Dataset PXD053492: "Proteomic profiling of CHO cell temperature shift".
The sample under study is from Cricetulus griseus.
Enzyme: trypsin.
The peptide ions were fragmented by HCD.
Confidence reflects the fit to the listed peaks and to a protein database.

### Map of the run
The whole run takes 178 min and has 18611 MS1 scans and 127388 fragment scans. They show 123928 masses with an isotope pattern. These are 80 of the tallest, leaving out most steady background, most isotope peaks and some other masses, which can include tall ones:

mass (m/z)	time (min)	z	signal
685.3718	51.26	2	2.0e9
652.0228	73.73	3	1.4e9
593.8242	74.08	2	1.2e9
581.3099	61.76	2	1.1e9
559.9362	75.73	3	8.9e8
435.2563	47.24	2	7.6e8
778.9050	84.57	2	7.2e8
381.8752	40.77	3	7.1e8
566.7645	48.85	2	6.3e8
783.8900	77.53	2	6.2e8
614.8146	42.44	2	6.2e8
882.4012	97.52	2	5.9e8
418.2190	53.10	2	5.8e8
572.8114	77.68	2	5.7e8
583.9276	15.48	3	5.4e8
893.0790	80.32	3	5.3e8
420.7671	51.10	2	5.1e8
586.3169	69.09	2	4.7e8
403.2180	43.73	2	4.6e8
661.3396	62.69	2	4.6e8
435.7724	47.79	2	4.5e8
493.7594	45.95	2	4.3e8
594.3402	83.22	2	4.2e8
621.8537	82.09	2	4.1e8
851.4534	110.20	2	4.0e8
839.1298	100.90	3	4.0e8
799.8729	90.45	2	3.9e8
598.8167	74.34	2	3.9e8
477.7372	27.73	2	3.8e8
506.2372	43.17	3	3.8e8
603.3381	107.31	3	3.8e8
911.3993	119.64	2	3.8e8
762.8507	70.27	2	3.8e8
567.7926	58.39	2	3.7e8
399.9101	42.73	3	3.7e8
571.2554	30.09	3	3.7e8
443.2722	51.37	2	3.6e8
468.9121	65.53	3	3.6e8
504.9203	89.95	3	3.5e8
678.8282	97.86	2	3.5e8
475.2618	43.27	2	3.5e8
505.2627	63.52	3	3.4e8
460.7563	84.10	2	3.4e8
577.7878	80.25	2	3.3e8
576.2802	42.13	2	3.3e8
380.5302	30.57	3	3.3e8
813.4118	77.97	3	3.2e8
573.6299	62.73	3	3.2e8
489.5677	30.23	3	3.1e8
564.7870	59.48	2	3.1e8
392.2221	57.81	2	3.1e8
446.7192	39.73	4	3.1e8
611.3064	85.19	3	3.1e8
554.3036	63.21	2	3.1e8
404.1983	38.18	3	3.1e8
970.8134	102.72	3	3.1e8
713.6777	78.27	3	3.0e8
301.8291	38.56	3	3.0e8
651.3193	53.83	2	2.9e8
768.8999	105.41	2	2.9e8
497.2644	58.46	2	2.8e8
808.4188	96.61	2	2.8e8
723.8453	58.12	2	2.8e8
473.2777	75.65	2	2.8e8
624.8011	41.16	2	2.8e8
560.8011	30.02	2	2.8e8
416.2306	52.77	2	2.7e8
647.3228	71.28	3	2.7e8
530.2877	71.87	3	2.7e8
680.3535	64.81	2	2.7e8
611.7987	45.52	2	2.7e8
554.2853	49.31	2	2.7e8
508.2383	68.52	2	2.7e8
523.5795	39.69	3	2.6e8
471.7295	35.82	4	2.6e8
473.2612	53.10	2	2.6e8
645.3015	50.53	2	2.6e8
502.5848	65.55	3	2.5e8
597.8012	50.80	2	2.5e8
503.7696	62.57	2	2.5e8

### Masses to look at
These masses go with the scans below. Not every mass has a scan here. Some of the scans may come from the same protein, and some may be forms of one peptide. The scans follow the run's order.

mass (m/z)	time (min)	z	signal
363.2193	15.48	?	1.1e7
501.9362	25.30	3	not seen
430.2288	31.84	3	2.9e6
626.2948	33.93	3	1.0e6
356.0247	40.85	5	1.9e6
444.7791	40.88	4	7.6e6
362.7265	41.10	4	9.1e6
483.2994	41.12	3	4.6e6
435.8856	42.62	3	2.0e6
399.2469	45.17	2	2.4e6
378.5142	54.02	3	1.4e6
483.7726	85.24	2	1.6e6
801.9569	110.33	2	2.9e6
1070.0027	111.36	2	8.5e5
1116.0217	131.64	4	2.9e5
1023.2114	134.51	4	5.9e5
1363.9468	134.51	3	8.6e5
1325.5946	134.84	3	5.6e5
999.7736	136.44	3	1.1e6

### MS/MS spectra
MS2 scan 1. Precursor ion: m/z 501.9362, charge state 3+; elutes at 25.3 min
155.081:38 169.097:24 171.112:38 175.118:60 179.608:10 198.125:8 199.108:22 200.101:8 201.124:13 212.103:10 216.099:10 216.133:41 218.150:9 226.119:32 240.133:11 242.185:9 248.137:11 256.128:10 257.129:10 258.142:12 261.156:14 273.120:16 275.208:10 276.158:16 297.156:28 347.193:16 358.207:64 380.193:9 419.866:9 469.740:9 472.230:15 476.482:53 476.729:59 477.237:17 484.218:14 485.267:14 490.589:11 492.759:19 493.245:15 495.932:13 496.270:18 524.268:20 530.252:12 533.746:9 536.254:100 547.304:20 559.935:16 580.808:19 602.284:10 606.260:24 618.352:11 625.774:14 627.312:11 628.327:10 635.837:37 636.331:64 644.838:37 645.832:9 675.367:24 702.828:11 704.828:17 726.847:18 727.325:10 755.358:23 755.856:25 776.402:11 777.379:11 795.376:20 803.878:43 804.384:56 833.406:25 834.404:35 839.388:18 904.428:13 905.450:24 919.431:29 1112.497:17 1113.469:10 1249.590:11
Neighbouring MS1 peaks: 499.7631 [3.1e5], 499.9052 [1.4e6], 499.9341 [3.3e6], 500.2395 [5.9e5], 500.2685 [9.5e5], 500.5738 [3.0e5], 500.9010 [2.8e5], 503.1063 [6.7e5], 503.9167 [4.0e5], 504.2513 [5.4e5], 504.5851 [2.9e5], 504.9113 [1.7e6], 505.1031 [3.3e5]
Matched peaks:
y2	276.16
y3	347.19
y5	547.30
y6	618.35
y7	675.37
y9	919.43
y10++	524.27
y11++	580.81
y12++	644.84
b2	216.13
y2-H2O	258.14
y12-H2O++	635.84
y12-NH3++	636.33
b2-H2O	198.13
b2-NH3	199.11
parent-H2O+++	495.93
parent-NH3+++	496.27
int GAS	216.10
int QLKD	485.27
Peptide call: SKQLKDEGASLAEK
ID confidence: 99%
Source protein: Tetratricopeptide repeat domain 33 (Ttc33, G3HHG9)

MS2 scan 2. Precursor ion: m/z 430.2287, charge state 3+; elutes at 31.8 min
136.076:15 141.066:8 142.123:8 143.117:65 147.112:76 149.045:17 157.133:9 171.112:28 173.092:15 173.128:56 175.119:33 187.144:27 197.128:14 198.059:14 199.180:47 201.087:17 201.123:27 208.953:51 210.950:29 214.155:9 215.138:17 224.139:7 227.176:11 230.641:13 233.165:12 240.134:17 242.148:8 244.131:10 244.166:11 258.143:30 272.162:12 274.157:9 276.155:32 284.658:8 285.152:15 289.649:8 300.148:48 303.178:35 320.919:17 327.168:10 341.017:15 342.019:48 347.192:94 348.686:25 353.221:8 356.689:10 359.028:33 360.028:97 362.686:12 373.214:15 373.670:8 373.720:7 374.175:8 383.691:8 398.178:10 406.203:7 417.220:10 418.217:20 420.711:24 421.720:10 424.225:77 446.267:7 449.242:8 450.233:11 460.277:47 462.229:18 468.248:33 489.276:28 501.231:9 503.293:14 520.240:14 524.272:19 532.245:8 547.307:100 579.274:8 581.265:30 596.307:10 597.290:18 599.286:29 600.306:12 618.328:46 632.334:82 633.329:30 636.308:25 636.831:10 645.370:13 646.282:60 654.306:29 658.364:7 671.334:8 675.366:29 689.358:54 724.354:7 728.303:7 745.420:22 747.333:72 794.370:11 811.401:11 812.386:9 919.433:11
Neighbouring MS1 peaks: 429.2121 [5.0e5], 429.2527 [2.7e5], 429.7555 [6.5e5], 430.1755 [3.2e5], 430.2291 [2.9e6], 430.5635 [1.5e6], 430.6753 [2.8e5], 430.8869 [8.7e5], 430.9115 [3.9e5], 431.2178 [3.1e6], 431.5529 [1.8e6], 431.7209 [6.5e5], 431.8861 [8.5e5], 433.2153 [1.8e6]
Compared with scan 1, the neutral mass is about 215.12 Da lighter. Recurring here: scan 1's y2, y3, y5, y7, y9 and y10++.
Matched peaks:
y1	147.11
y2	276.16
y3	347.19
y4	460.28
y4++	230.64
y5	547.31
y5++	274.16
y7	675.37
y9	919.43
y10++	524.27
b2	242.15
b6	671.33
y2-H2O	258.14
b2-H2O	224.14
b3-NH3	353.22
b4-NH3	468.25
b5-H2O	596.31
b5-NH3	597.29
b6-NH3	654.31
b6-H2O++	327.17
b7-H2O	724.35
b7-H2O++	362.69
b8-H2O++	406.20
a2	214.16
parent-H2O+++	424.23
int ASL	272.16
Peptide call: QLKDEGASLAEK
ID confidence: 99%
Source protein: Tetratricopeptide repeat domain 33 (Ttc33, G3HHG9)

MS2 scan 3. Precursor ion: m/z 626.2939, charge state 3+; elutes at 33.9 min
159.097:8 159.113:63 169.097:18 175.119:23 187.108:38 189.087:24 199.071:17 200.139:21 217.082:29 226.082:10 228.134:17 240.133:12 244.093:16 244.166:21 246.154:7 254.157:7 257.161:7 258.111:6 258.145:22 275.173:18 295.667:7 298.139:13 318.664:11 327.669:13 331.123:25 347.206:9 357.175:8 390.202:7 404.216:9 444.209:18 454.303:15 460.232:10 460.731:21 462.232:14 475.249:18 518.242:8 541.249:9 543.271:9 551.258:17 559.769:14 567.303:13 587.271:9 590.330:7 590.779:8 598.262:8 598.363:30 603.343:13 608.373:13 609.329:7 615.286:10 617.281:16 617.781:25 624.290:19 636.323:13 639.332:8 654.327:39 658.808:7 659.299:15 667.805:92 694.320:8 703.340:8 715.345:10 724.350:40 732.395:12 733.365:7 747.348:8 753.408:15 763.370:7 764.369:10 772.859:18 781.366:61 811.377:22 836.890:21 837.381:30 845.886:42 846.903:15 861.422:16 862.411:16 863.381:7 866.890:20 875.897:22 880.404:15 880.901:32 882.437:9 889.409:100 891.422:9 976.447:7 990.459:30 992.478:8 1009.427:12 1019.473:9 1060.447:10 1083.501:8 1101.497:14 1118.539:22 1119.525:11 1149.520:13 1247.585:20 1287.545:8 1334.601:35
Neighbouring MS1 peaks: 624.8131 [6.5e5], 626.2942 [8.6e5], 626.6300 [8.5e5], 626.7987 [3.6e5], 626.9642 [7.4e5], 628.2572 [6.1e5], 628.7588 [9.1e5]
Matched peaks:
y2	275.17
y3	404.22
y4	475.25
y5	603.34
y6	732.40
y7	861.42
y8	990.46
y9	1118.54
y9++	559.77
y10	1247.59
y10++	624.29
y11	1334.60
y11++	667.81
y12++	724.35
y13++	781.37
y14++	845.89
y15++	889.41
b2	187.11
b5	543.27
y2-H2O	257.16
y2-NH3	258.15
y9-NH3	1101.50
y9-NH3++	551.26
y10-H2O++	615.29
y11-H2O++	658.81
y11-NH3++	659.30
y12-H2O++	715.35
y13-NH3++	772.86
y14-H2O++	836.89
y14-NH3++	837.38
y15-H2O++	880.40
y15-NH3++	880.90
b2-H2O	169.10
b3-H2O	298.14
a2	159.11
int SE-CO	189.09
int SE-H2O	199.07
int KA	200.14
int SE	217.08
int EN-H2O	226.08
int NL	228.13
int EN	244.09
int SEN	331.12
int ENL	357.18
int SENL	444.21
Peptide call: VSENLSEQEEEKAEQK
ID confidence: 99%
Source protein: tRNA (guanine(26)-N(2))-dimethyltransferase (H671_3g9520, A0A061IFK6)

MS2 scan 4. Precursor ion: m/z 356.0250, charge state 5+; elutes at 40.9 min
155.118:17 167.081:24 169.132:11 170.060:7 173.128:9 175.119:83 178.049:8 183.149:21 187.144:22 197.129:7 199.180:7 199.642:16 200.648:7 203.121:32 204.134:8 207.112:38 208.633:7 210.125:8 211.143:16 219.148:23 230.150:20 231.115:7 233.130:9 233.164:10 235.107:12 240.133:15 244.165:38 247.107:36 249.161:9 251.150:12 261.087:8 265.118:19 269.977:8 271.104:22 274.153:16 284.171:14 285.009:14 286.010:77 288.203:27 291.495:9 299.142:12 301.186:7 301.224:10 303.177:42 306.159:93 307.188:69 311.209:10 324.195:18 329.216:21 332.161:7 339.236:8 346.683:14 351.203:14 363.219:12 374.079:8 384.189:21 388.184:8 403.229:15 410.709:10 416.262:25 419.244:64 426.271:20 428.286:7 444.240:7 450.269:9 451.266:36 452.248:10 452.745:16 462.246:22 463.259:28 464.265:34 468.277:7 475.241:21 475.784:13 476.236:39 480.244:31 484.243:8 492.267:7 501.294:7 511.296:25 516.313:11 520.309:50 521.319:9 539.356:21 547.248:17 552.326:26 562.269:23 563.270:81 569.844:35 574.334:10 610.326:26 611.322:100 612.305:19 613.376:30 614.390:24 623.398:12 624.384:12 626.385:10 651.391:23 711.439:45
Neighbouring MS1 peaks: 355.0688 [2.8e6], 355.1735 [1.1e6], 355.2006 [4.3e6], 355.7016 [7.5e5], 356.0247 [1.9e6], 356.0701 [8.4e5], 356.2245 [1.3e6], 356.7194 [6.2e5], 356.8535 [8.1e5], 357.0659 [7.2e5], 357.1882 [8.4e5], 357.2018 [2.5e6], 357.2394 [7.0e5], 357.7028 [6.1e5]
Matched peaks:
y2	244.17
y5	614.39
y6	711.44
y9++	520.31
y10++	569.84
y11++	626.39
b3	329.22
b4	428.29
y8-H2O++	475.78
b3-H2O	311.21
a2	173.13
a3	301.22
Peptide call: VTKVPLVAEKPLKEPK
ID confidence: 90%
Source protein: Glycine--tRNA ligase (Gars1, A0A9J7JZ26)

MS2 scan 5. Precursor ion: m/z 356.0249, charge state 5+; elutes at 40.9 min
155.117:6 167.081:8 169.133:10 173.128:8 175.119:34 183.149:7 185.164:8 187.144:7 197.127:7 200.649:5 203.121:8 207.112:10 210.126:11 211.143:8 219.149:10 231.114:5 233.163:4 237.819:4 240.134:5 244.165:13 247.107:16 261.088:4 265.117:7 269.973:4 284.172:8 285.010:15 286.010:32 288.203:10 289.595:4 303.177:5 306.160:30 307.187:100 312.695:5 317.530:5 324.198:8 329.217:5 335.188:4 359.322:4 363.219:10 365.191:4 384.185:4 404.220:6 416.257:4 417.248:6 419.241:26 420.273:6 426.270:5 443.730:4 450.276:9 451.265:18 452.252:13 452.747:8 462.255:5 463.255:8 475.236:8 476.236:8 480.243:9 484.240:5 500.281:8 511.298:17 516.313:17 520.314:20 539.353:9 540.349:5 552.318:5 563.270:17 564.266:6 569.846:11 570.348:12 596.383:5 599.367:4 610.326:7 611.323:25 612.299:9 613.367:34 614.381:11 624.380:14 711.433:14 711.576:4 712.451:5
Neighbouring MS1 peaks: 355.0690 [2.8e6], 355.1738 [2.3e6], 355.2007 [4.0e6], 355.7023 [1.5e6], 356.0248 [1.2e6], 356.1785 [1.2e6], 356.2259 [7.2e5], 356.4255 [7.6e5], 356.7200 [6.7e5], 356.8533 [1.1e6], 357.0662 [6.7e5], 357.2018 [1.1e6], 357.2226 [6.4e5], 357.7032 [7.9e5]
Same precursor as scan 4 and at about the same time. Recurring here: scan 4's b3, y2, y5, y6, y9++ and y10++.
Matched peaks:
y2	244.17
y5	614.38
y6	711.43
y6+++	237.82
y7++	420.27
y9++	520.31
y10++	569.85
y12+++	450.28
b3	329.22
y5-H2O	596.38
y9-H2O++	511.30
a2	173.13
y10++ M+1	570.35
Peptide call: VTKVPLVAEKPLKEPK
ID confidence: 90%
Source protein: Glycine--tRNA ligase (Gars1, A0A9J7JZ26)

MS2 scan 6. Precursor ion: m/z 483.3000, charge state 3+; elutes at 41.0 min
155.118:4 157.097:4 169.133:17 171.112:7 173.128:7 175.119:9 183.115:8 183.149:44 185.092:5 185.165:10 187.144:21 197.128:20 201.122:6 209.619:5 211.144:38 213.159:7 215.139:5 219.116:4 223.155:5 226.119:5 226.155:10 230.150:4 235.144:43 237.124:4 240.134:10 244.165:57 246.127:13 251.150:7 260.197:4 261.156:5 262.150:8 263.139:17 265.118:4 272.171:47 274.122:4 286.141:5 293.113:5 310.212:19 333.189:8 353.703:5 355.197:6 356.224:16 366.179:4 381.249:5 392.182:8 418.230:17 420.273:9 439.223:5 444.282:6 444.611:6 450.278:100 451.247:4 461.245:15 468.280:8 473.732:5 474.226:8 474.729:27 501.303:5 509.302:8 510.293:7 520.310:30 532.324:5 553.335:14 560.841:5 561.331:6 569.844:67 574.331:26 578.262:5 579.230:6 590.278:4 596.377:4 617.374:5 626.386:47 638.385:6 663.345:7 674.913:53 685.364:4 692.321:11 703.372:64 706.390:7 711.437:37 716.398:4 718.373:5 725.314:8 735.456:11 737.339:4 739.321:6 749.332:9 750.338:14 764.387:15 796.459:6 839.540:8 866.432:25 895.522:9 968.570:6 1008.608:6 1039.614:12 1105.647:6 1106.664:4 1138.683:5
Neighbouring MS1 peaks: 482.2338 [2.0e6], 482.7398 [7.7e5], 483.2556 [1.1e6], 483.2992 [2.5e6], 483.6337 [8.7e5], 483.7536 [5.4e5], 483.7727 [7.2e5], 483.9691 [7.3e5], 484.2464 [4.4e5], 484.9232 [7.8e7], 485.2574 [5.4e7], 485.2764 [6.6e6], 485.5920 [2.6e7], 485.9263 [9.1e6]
Relative to scan 5, this peptide measures about 328.21 Da lighter. Recurring here: scan 5's y2, y6, y7++, y9++, y10++ and y12+++.
Matched peaks:
y2	244.17
y4	501.30
y6	711.44
y6++	356.22
y7	839.54
y7++	420.27
y8	968.57
y9	1039.61
y9++	520.31
y10	1138.68
y10++	569.84
y11++	626.39
y12++	674.91
y12+++	450.28
b2	197.13
b3	310.21
y2-H2O	226.16
y3-H2O	355.20
y5-H2O	596.38
y10-H2O++	560.84
y10-NH3++	561.33
a2	169.13
int PLVA	381.25
int EKPL	468.28
int PLVAE	510.29
int PLVAEK	638.39
Peptide call: VPLVAEKPLKEPK
ID confidence: 99%
Source protein: Glycine--tRNA ligase (Gars1, A0A9J7JZ26)
Probable second peptide in the scan: VYELQASR (2+), giving y1 175.12, y2 262.15, b2 263.14, y3 333.19, b3 392.18, y4 461.25, y5 574.33, y6 703.37, y7 866.43

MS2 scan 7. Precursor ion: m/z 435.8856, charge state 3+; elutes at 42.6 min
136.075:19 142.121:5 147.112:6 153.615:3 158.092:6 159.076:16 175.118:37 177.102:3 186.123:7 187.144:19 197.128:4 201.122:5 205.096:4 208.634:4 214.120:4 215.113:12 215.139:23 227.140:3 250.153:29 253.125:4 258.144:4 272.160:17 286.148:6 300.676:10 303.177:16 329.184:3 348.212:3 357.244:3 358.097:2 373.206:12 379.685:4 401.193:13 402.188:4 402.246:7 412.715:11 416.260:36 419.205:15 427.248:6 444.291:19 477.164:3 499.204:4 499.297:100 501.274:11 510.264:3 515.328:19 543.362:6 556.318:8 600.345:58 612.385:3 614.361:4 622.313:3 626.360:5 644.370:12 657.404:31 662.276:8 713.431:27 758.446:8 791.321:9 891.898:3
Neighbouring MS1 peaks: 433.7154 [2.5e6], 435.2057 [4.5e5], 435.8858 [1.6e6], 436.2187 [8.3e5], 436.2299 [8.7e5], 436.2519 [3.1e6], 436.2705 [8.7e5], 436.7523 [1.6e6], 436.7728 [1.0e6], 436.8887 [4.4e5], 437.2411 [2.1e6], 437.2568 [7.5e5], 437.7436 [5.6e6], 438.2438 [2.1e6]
Matched peaks:
y1	175.12
y2	303.18
y3	416.26
y3++	208.63
y4	515.33
y5	644.37
b2	186.12
b6	662.28
b7	791.32
y1-NH3	158.09
y2-NH3	286.15
y5-H2O	626.36
int TDME	477.16
Peptide call: GKTDMEEVIQR
ID confidence: 99%
Source protein: Polyadenylate-binding protein-interacting protein 1 (Paip1, A0A8C2LQS9)
Probable second peptide in the scan: LTNVAVVR (2+), giving b2 215.14, y4 444.29, y5 543.36, y6 657.40, y7 758.45

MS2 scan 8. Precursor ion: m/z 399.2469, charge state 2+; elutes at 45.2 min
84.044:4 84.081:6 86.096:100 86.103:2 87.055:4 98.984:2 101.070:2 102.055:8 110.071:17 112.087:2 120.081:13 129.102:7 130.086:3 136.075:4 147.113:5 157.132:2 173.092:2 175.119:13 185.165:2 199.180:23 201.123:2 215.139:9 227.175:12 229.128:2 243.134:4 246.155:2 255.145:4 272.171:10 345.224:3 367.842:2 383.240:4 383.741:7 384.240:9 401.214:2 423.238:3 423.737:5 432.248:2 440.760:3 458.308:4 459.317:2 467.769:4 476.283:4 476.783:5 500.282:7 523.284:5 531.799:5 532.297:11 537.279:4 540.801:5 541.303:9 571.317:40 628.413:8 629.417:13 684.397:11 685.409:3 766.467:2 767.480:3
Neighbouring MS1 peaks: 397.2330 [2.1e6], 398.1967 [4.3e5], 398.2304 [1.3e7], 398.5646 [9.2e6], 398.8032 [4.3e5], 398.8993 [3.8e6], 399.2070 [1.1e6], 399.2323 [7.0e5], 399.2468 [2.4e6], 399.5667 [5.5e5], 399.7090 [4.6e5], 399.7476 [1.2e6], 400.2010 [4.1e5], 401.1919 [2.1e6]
Matched peaks:
y1	175.12
y2	272.17
y3	401.21
y4	500.28
y5	571.32
y6	684.40
b2	227.18
y2-NH3	255.15
a2	199.18
Imm-E-H2O	84.04
Imm-L/I	86.10
Imm-E	102.06
Imm-R-NH3	112.09
Peptide call: ILAVEPR
ID confidence: 99%
Source protein: tRNA (guanine(26)-N(2))-dimethyltransferase (H671_3g9520, A0A061IFK6)

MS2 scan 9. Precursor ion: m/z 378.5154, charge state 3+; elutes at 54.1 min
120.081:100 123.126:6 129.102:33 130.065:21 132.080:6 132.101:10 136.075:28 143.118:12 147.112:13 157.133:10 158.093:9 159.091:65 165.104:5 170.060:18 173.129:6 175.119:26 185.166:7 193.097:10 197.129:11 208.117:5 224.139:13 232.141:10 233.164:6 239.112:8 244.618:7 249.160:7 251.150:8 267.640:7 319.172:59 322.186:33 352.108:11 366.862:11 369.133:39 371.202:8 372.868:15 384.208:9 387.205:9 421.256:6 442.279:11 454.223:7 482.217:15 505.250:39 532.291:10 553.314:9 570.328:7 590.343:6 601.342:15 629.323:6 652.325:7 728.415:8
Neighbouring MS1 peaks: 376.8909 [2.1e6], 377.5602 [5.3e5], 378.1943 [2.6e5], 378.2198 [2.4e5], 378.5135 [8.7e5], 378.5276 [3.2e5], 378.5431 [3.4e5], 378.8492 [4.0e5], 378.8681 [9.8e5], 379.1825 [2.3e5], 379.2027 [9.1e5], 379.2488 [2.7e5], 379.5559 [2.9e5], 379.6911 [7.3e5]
Matched peaks:
y1	175.12
y2	232.14
y3	319.17
y4	505.25
y5	652.33
b3	369.13
b4	482.22
y1-NH3	158.09
y4-NH3++	244.62
a4	454.22
int HL	251.15
int AHL	322.19
Imm-F	120.08
Imm-W	159.09
Peptide call: C(cam)AHLFWSGR
ID confidence: 99%
Source protein: Vacuolar protein sorting-associated protein 35 (Vps35, A0A3L7HZ98)

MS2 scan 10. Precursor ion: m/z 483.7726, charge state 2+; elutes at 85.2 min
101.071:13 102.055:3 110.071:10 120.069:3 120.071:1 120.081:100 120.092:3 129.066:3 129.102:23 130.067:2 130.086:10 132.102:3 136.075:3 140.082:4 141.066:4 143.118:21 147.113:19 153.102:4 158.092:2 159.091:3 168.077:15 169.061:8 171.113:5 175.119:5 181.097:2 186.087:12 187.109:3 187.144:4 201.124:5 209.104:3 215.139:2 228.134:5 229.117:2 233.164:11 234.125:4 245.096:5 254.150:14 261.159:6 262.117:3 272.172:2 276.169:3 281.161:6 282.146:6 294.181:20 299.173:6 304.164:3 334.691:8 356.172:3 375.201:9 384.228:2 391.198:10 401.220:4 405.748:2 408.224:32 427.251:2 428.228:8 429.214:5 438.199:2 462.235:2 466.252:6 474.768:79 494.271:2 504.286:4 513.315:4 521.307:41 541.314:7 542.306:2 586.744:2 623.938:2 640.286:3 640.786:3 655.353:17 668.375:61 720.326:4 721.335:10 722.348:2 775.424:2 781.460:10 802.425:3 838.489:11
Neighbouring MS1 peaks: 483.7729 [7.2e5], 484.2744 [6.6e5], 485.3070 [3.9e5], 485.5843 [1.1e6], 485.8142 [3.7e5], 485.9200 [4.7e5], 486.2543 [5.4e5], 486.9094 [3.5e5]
Matched peaks:
y1	147.11
y2	294.18
y3	408.22
y4	521.31
y4++	261.16
y5	668.38
y5++	334.69
y6	781.46
b2	186.09
b3	299.17
y1-H2O	129.10
y1-NH3	130.09
y2-H2O	276.17
y3-NH3	391.20
y4-NH3	504.29
b2-H2O	168.08
b2-NH3	169.06
b3-H2O	281.16
b3-NH3	282.15
b4-H2O	428.23
b4-NH3	429.21
b5-H2O	541.31
b6-H2O	655.35
b7-H2O	802.43
a1	101.07
a2	158.09
parent-H2O++	474.77
int GI-CO	143.12
int GI	171.11
int LN	228.13
int NF-CO	234.13
int NF	262.12
int FLN	375.20
Imm-F	120.08
Peptide call: QGIFLNFK
ID confidence: 99%
Source protein: Glycine--tRNA ligase (Gars1, A0A9J7JZ26)

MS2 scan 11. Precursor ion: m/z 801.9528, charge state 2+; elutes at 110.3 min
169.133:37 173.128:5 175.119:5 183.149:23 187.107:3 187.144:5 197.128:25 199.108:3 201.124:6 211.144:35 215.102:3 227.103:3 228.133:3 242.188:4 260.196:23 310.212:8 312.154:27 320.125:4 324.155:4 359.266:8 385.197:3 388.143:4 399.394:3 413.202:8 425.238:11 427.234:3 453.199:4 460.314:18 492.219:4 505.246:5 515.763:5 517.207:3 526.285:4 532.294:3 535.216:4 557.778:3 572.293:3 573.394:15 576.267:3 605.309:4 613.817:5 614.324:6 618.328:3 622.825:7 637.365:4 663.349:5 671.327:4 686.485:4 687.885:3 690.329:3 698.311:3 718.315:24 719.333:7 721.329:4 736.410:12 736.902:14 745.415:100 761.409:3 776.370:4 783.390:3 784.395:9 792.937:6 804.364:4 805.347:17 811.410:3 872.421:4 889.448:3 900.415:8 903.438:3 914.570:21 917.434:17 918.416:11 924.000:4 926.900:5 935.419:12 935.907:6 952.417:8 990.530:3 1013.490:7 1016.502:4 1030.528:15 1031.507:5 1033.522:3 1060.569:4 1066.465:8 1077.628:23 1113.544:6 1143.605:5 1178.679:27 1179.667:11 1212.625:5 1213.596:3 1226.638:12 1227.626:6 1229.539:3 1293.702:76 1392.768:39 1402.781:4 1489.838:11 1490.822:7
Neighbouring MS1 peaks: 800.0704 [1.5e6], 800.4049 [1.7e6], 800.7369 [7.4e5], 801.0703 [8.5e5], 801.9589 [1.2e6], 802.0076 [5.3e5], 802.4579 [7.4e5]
Matched peaks:
y2	260.20
y3	359.27
y4	460.31
y5	573.39
y6	686.49
y8	914.57
y9	1077.63
y10	1178.68
y11	1293.70
y12	1392.77
y13	1489.84
y13++	745.42
b2	211.14
b3	310.21
b4	425.24
b5	526.29
b8	917.43
b9	1030.53
b10	1143.61
y2-H2O	242.19
y12-H2O++	687.89
y13-H2O++	736.41
y13-NH3++	736.90
b8-NH3	900.42
b9-NH3	1013.49
b11-H2O	1226.64
b11-NH3	1227.63
a2	183.15
int PV-CO	169.13
int TV-CO	173.13
int VD-CO	187.11
int PV	197.13
int TV	201.12
int VD	215.10
int NI	228.13
int PVD	312.15
int PVDT	413.20
int PVDTY	576.27
Peptide call: IPVDTYNNILTVLK
ID confidence: 99%
Source protein: Vacuolar protein sorting-associated protein 35 (Vps35, A0A3L7HZ98)

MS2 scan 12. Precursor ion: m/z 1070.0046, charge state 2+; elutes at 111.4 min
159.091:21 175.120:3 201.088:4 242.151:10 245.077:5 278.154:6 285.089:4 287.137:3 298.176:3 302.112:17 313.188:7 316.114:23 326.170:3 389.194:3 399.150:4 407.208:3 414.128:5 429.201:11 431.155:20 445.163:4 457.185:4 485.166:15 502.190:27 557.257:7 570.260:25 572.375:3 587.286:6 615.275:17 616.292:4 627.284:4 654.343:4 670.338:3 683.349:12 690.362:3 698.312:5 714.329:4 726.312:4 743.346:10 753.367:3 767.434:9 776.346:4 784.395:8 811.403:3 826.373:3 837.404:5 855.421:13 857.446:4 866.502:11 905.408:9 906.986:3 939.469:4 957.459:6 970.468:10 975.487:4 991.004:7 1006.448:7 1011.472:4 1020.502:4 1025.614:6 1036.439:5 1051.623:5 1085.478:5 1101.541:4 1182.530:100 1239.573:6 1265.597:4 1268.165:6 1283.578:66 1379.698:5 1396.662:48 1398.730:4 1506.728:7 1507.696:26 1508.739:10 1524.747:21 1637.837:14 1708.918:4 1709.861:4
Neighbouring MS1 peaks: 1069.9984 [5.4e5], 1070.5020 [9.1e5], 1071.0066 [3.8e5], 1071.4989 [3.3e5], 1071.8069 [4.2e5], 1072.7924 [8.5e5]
Matched peaks:
y2	278.15
y4	570.26
y5	683.35
y6	784.40
y7	855.42
y8	970.47
y9	1085.48
y10	1182.53
y11	1283.58
y12	1396.66
y13	1524.75
y14	1637.84
b2	302.11
b3	431.16
b4	502.19
b5	615.28
b6	743.35
b8	957.46
y7-H2O	837.40
y11-H2O	1265.60
y13-H2O	1506.73
y13-NH3	1507.70
b6-NH3	726.31
b8-H2O	939.47
int EA	201.09
int LQ	242.15
int DE	245.08
int ALQ	313.19
int DEA	316.11
int PDDA	399.15
Imm-W	159.09
Peptide call: WDEALQLTPDDATLYEMK
ID confidence: 90%
Source protein: Tetratricopeptide repeat domain 33 (Ttc33, G3HHG9)

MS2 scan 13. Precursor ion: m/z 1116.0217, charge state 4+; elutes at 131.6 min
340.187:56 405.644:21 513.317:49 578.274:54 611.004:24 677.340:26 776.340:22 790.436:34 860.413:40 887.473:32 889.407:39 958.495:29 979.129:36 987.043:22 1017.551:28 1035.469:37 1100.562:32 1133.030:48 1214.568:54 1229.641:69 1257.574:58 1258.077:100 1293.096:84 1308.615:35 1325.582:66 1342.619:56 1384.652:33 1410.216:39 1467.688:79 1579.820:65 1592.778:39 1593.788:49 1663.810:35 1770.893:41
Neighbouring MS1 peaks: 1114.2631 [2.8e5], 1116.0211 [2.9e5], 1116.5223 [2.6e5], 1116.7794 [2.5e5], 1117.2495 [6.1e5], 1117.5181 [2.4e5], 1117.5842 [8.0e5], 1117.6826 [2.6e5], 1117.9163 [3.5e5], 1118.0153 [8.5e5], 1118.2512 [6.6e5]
Matched peaks:
y4	578.27
y5	677.34
y6	790.44
y9	1017.55
y11	1229.64
y14	1592.78
y15	1663.81
y22++	1257.57
y23++	1293.10
y24++	1342.62
b7	860.41
b11	1325.58
int PEL	340.19
y22++ M+1	1258.08
y14 M+1	1593.79
Peptide call: VVSC(cam)LDWSSQYPELLVASYNNNEEAPHEPDGVALVWNMK
ID confidence: 90%
Source protein: Cytoplasmic dynein 1 intermediate chain 2 (Dync1i2, A0A9J7G3H3)

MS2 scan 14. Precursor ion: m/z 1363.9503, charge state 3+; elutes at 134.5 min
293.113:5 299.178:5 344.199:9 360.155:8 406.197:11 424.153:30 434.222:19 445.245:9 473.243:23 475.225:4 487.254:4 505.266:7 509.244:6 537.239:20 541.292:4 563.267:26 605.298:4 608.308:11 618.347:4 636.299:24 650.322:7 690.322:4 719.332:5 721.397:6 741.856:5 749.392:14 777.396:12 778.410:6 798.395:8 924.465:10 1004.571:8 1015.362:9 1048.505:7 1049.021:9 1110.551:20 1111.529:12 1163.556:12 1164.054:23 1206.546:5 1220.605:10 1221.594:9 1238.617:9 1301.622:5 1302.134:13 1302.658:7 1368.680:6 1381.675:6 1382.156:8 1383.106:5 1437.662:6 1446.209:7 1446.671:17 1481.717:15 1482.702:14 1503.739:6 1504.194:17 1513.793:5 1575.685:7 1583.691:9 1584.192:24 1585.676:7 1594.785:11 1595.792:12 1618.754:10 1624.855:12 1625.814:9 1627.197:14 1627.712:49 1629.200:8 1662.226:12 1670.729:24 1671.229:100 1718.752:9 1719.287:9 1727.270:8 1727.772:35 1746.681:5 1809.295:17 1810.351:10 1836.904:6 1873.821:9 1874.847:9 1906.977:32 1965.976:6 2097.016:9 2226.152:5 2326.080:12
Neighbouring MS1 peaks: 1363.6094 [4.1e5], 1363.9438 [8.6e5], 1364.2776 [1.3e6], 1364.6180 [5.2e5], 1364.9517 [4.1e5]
Matched peaks:
y4	434.22
y5	563.27
y7	777.40
y8	924.47
y10	1110.55
y11	1238.62
y13	1482.70
y13++	741.86
y14	1595.79
y14++	798.40
y16	1836.90
y17	1965.98
y18	2097.02
y18++	1049.02
y20++	1164.05
y21++	1220.61
y22++	1302.13
y23++	1382.16
y24++	1446.67
y25++	1504.19
y26++	1584.19
y27++	1627.71
y28++	1671.23
y29++	1727.77
y30++	1809.30
y31++	1873.82
b3	344.20
b4	473.24
b5	636.30
b6	749.39
b26++	1583.69
y11-NH3	1221.59
y24-H2O++	1437.66
y26-NH3++	1575.69
y28-H2O++	1662.23
y29-H2O++	1718.75
a6	721.40
int EY	293.11
int EYL	406.20
int MEY	424.15
int ITEM	475.23
int MEYL	537.24
Peptide call: LVMEYLSSC(cam)DEC(cam)YITEMEQLLN(deam)EKGEFTIETEGK
ID confidence: 85%
Source protein: Glycine--tRNA ligase (Gars1, A0A9J7JZ26)

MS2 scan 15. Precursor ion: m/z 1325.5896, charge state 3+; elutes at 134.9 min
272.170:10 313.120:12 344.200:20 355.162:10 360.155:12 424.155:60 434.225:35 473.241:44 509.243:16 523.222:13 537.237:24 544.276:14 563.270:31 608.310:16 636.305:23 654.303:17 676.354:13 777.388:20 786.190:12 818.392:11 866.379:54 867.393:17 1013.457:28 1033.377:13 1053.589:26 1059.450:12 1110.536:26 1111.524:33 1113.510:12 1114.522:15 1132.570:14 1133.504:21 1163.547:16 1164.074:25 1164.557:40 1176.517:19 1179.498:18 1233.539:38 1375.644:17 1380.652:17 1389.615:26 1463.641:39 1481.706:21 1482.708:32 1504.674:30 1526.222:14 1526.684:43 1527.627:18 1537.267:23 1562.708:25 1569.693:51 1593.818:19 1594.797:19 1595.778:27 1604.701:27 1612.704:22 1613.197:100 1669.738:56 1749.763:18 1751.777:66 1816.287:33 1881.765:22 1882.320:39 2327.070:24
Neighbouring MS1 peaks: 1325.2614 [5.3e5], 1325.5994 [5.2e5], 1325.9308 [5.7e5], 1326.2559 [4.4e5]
Relative to scan 14, the neutral mass is about 115.08 Da lighter. Shared peaks include scan 14's b3, b4, b5, y4, y5, y7 and y10. Shifted by that mass, divided by the ion's charge: that scan's y26++ to 1526.68, y30++ to 1751.78, y31++ to 1816.29.
Matched peaks:
y4	434.23
y5	563.27
y6	676.35
y7	777.39
y10	1110.54
y13	1481.71
y14	1594.80
y20++	1163.55
y26++	1526.68
y30++	1751.78
y31++	1816.29
b3	344.20
b4	473.24
b5	636.31
y28-H2O++	1604.70
a5	608.31
int VME	360.16
int MEY	424.16
int VMEY	523.22
int MEYL	537.24
y13 M+1	1482.71
Peptide call: LVMEYLSSCDECYITEMEQLLNEKGEFTIETEGK
ID confidence: 90%
Source protein: Glycine--tRNA ligase (Gars1, A0A9J7JZ26)

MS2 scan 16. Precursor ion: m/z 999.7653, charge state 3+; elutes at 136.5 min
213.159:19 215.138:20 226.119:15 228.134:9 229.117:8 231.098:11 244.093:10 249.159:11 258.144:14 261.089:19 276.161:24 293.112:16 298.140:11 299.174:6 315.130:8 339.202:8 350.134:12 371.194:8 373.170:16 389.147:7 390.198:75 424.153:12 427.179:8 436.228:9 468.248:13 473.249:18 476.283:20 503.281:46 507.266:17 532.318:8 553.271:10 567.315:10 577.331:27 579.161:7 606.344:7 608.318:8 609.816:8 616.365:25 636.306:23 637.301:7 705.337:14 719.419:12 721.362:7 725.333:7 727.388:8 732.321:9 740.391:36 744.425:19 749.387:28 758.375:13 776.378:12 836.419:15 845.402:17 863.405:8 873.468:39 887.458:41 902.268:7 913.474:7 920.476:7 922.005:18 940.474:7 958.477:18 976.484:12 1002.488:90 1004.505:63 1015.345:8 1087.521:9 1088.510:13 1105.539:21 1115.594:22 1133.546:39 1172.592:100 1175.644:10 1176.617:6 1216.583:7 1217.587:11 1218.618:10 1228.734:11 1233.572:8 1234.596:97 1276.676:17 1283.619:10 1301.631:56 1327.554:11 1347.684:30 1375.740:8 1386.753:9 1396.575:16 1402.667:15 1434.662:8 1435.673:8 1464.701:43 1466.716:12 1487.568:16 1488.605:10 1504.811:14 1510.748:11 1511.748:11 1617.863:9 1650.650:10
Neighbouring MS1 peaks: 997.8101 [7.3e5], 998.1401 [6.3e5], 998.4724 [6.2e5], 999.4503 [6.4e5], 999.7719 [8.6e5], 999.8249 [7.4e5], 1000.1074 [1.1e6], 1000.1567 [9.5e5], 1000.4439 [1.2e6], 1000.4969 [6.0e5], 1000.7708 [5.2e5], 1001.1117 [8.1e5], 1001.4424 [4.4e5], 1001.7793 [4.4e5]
Matched peaks:
y3	390.20
y4	503.28
y5	616.37
y6	744.43
y7	873.47
y8	1004.51
y9	1133.55
y10	1234.60
y11	1347.68
y12	1510.75
b2	213.16
b5	636.31
b6	749.39
b7	836.42
b11	1327.55
b12	1487.57
b13	1650.65
y2-H2O	258.14
y3-NH3	373.17
y6-NH3	727.39
y10-H2O	1216.58
int EQL	371.19
int MEQ	389.15
int MEY	424.15
y12 M+1	1511.75
Peptide call: LVMEYLSSC(cam)DEC(cam)YITEMEQLLNEK
ID confidence: 90%
Source protein: Glycine--tRNA ligase (Gars1, A0A9J7JZ26)
Probable second peptide in the scan: TLSSSTQASIEIDSLYEGIDFYTSITR (3+), giving b2 215.14, y4 476.28, y5 577.33, b7 705.34, y6 740.39, b8 776.38, b9 863.41, y7 887.46, y8 1002.49, b11 1105.54, y10 1172.59, b12 1218.62, y11 1301.63, y12 1464.70

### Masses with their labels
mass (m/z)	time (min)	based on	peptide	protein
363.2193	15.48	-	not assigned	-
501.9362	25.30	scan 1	SKQLKDEGASLAEK	Ttc33
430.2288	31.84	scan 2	QLKDEGASLAEK	Ttc33
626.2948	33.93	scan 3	VSENLSEQEEEKAEQK	tRNA (guanine(26)-N(2))-dimethyltransferase (A0A061IFK6)
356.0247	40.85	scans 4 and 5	VTKVPLVAEKPLKEPK	Gars1
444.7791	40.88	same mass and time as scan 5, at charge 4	VTKVPLVAEKPLKEPK	Gars1
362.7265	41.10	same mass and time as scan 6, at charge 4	VPLVAEKPLKEPK	Gars1
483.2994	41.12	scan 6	VPLVAEKPLKEPK	Gars1
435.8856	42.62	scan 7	GKTDMEEVIQR	Paip1
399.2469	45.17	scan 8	ILAVEPR	tRNA (guanine(26)-N(2))-dimethyltransferase (A0A061IFK6)
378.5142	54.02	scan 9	C(cam)AHLFWSGR	Vps35
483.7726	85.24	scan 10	QGIFLNFK	Gars1
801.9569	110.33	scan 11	IPVDTYNNILTVLK	Vps35
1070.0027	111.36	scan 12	WDEALQLTPDDATLYEMK	Ttc33
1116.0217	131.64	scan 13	VVSC(cam)LDWSSQYPELLVASYNNNEEAPHEPDGVALVWNMK	Dync1i2
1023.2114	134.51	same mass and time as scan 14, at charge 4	LVMEYLSSC(cam)DEC(cam)YITEMEQLLN(deam)EKGEFTIETEGK	Gars1
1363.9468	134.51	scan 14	LVMEYLSSC(cam)DEC(cam)YITEMEQLLN(deam)EKGEFTIETEGK	Gars1
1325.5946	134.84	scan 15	LVMEYLSSCDECYITEMEQLLNEKGEFTIETEGK	Gars1
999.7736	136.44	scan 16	LVMEYLSSC(cam)DEC(cam)YITEMEQLLNEK	Gars1

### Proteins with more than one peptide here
- Scans 1, 2 and 12: 3 peptides of Tetratricopeptide repeat domain 33 (Ttc33, G3HHG9). These scans cover residues 59-72 and 82-99 of its 262 residues.
- Scans 3 and 8: 2 peptides of tRNA (guanine(26)-N(2))-dimethyltransferase (H671_3g9520, A0A061IFK6). These scans cover residues 78-93 and 491-497 of its 746 residues.
- Scans 4, 5, 6, 10, 14, 15 and 16: 5 peptides of Glycine--tRNA ligase (Gars1, A0A9J7JZ26). These scans cover residues 298-305, 471-486 and 510-543 of its 735 residues.
- Scans 9 and 11: 2 peptides of Vacuolar protein sorting-associated protein 35 (Vps35, A0A3L7HZ98). These scans cover residues 404-417 and 673-681 of its 796 residues.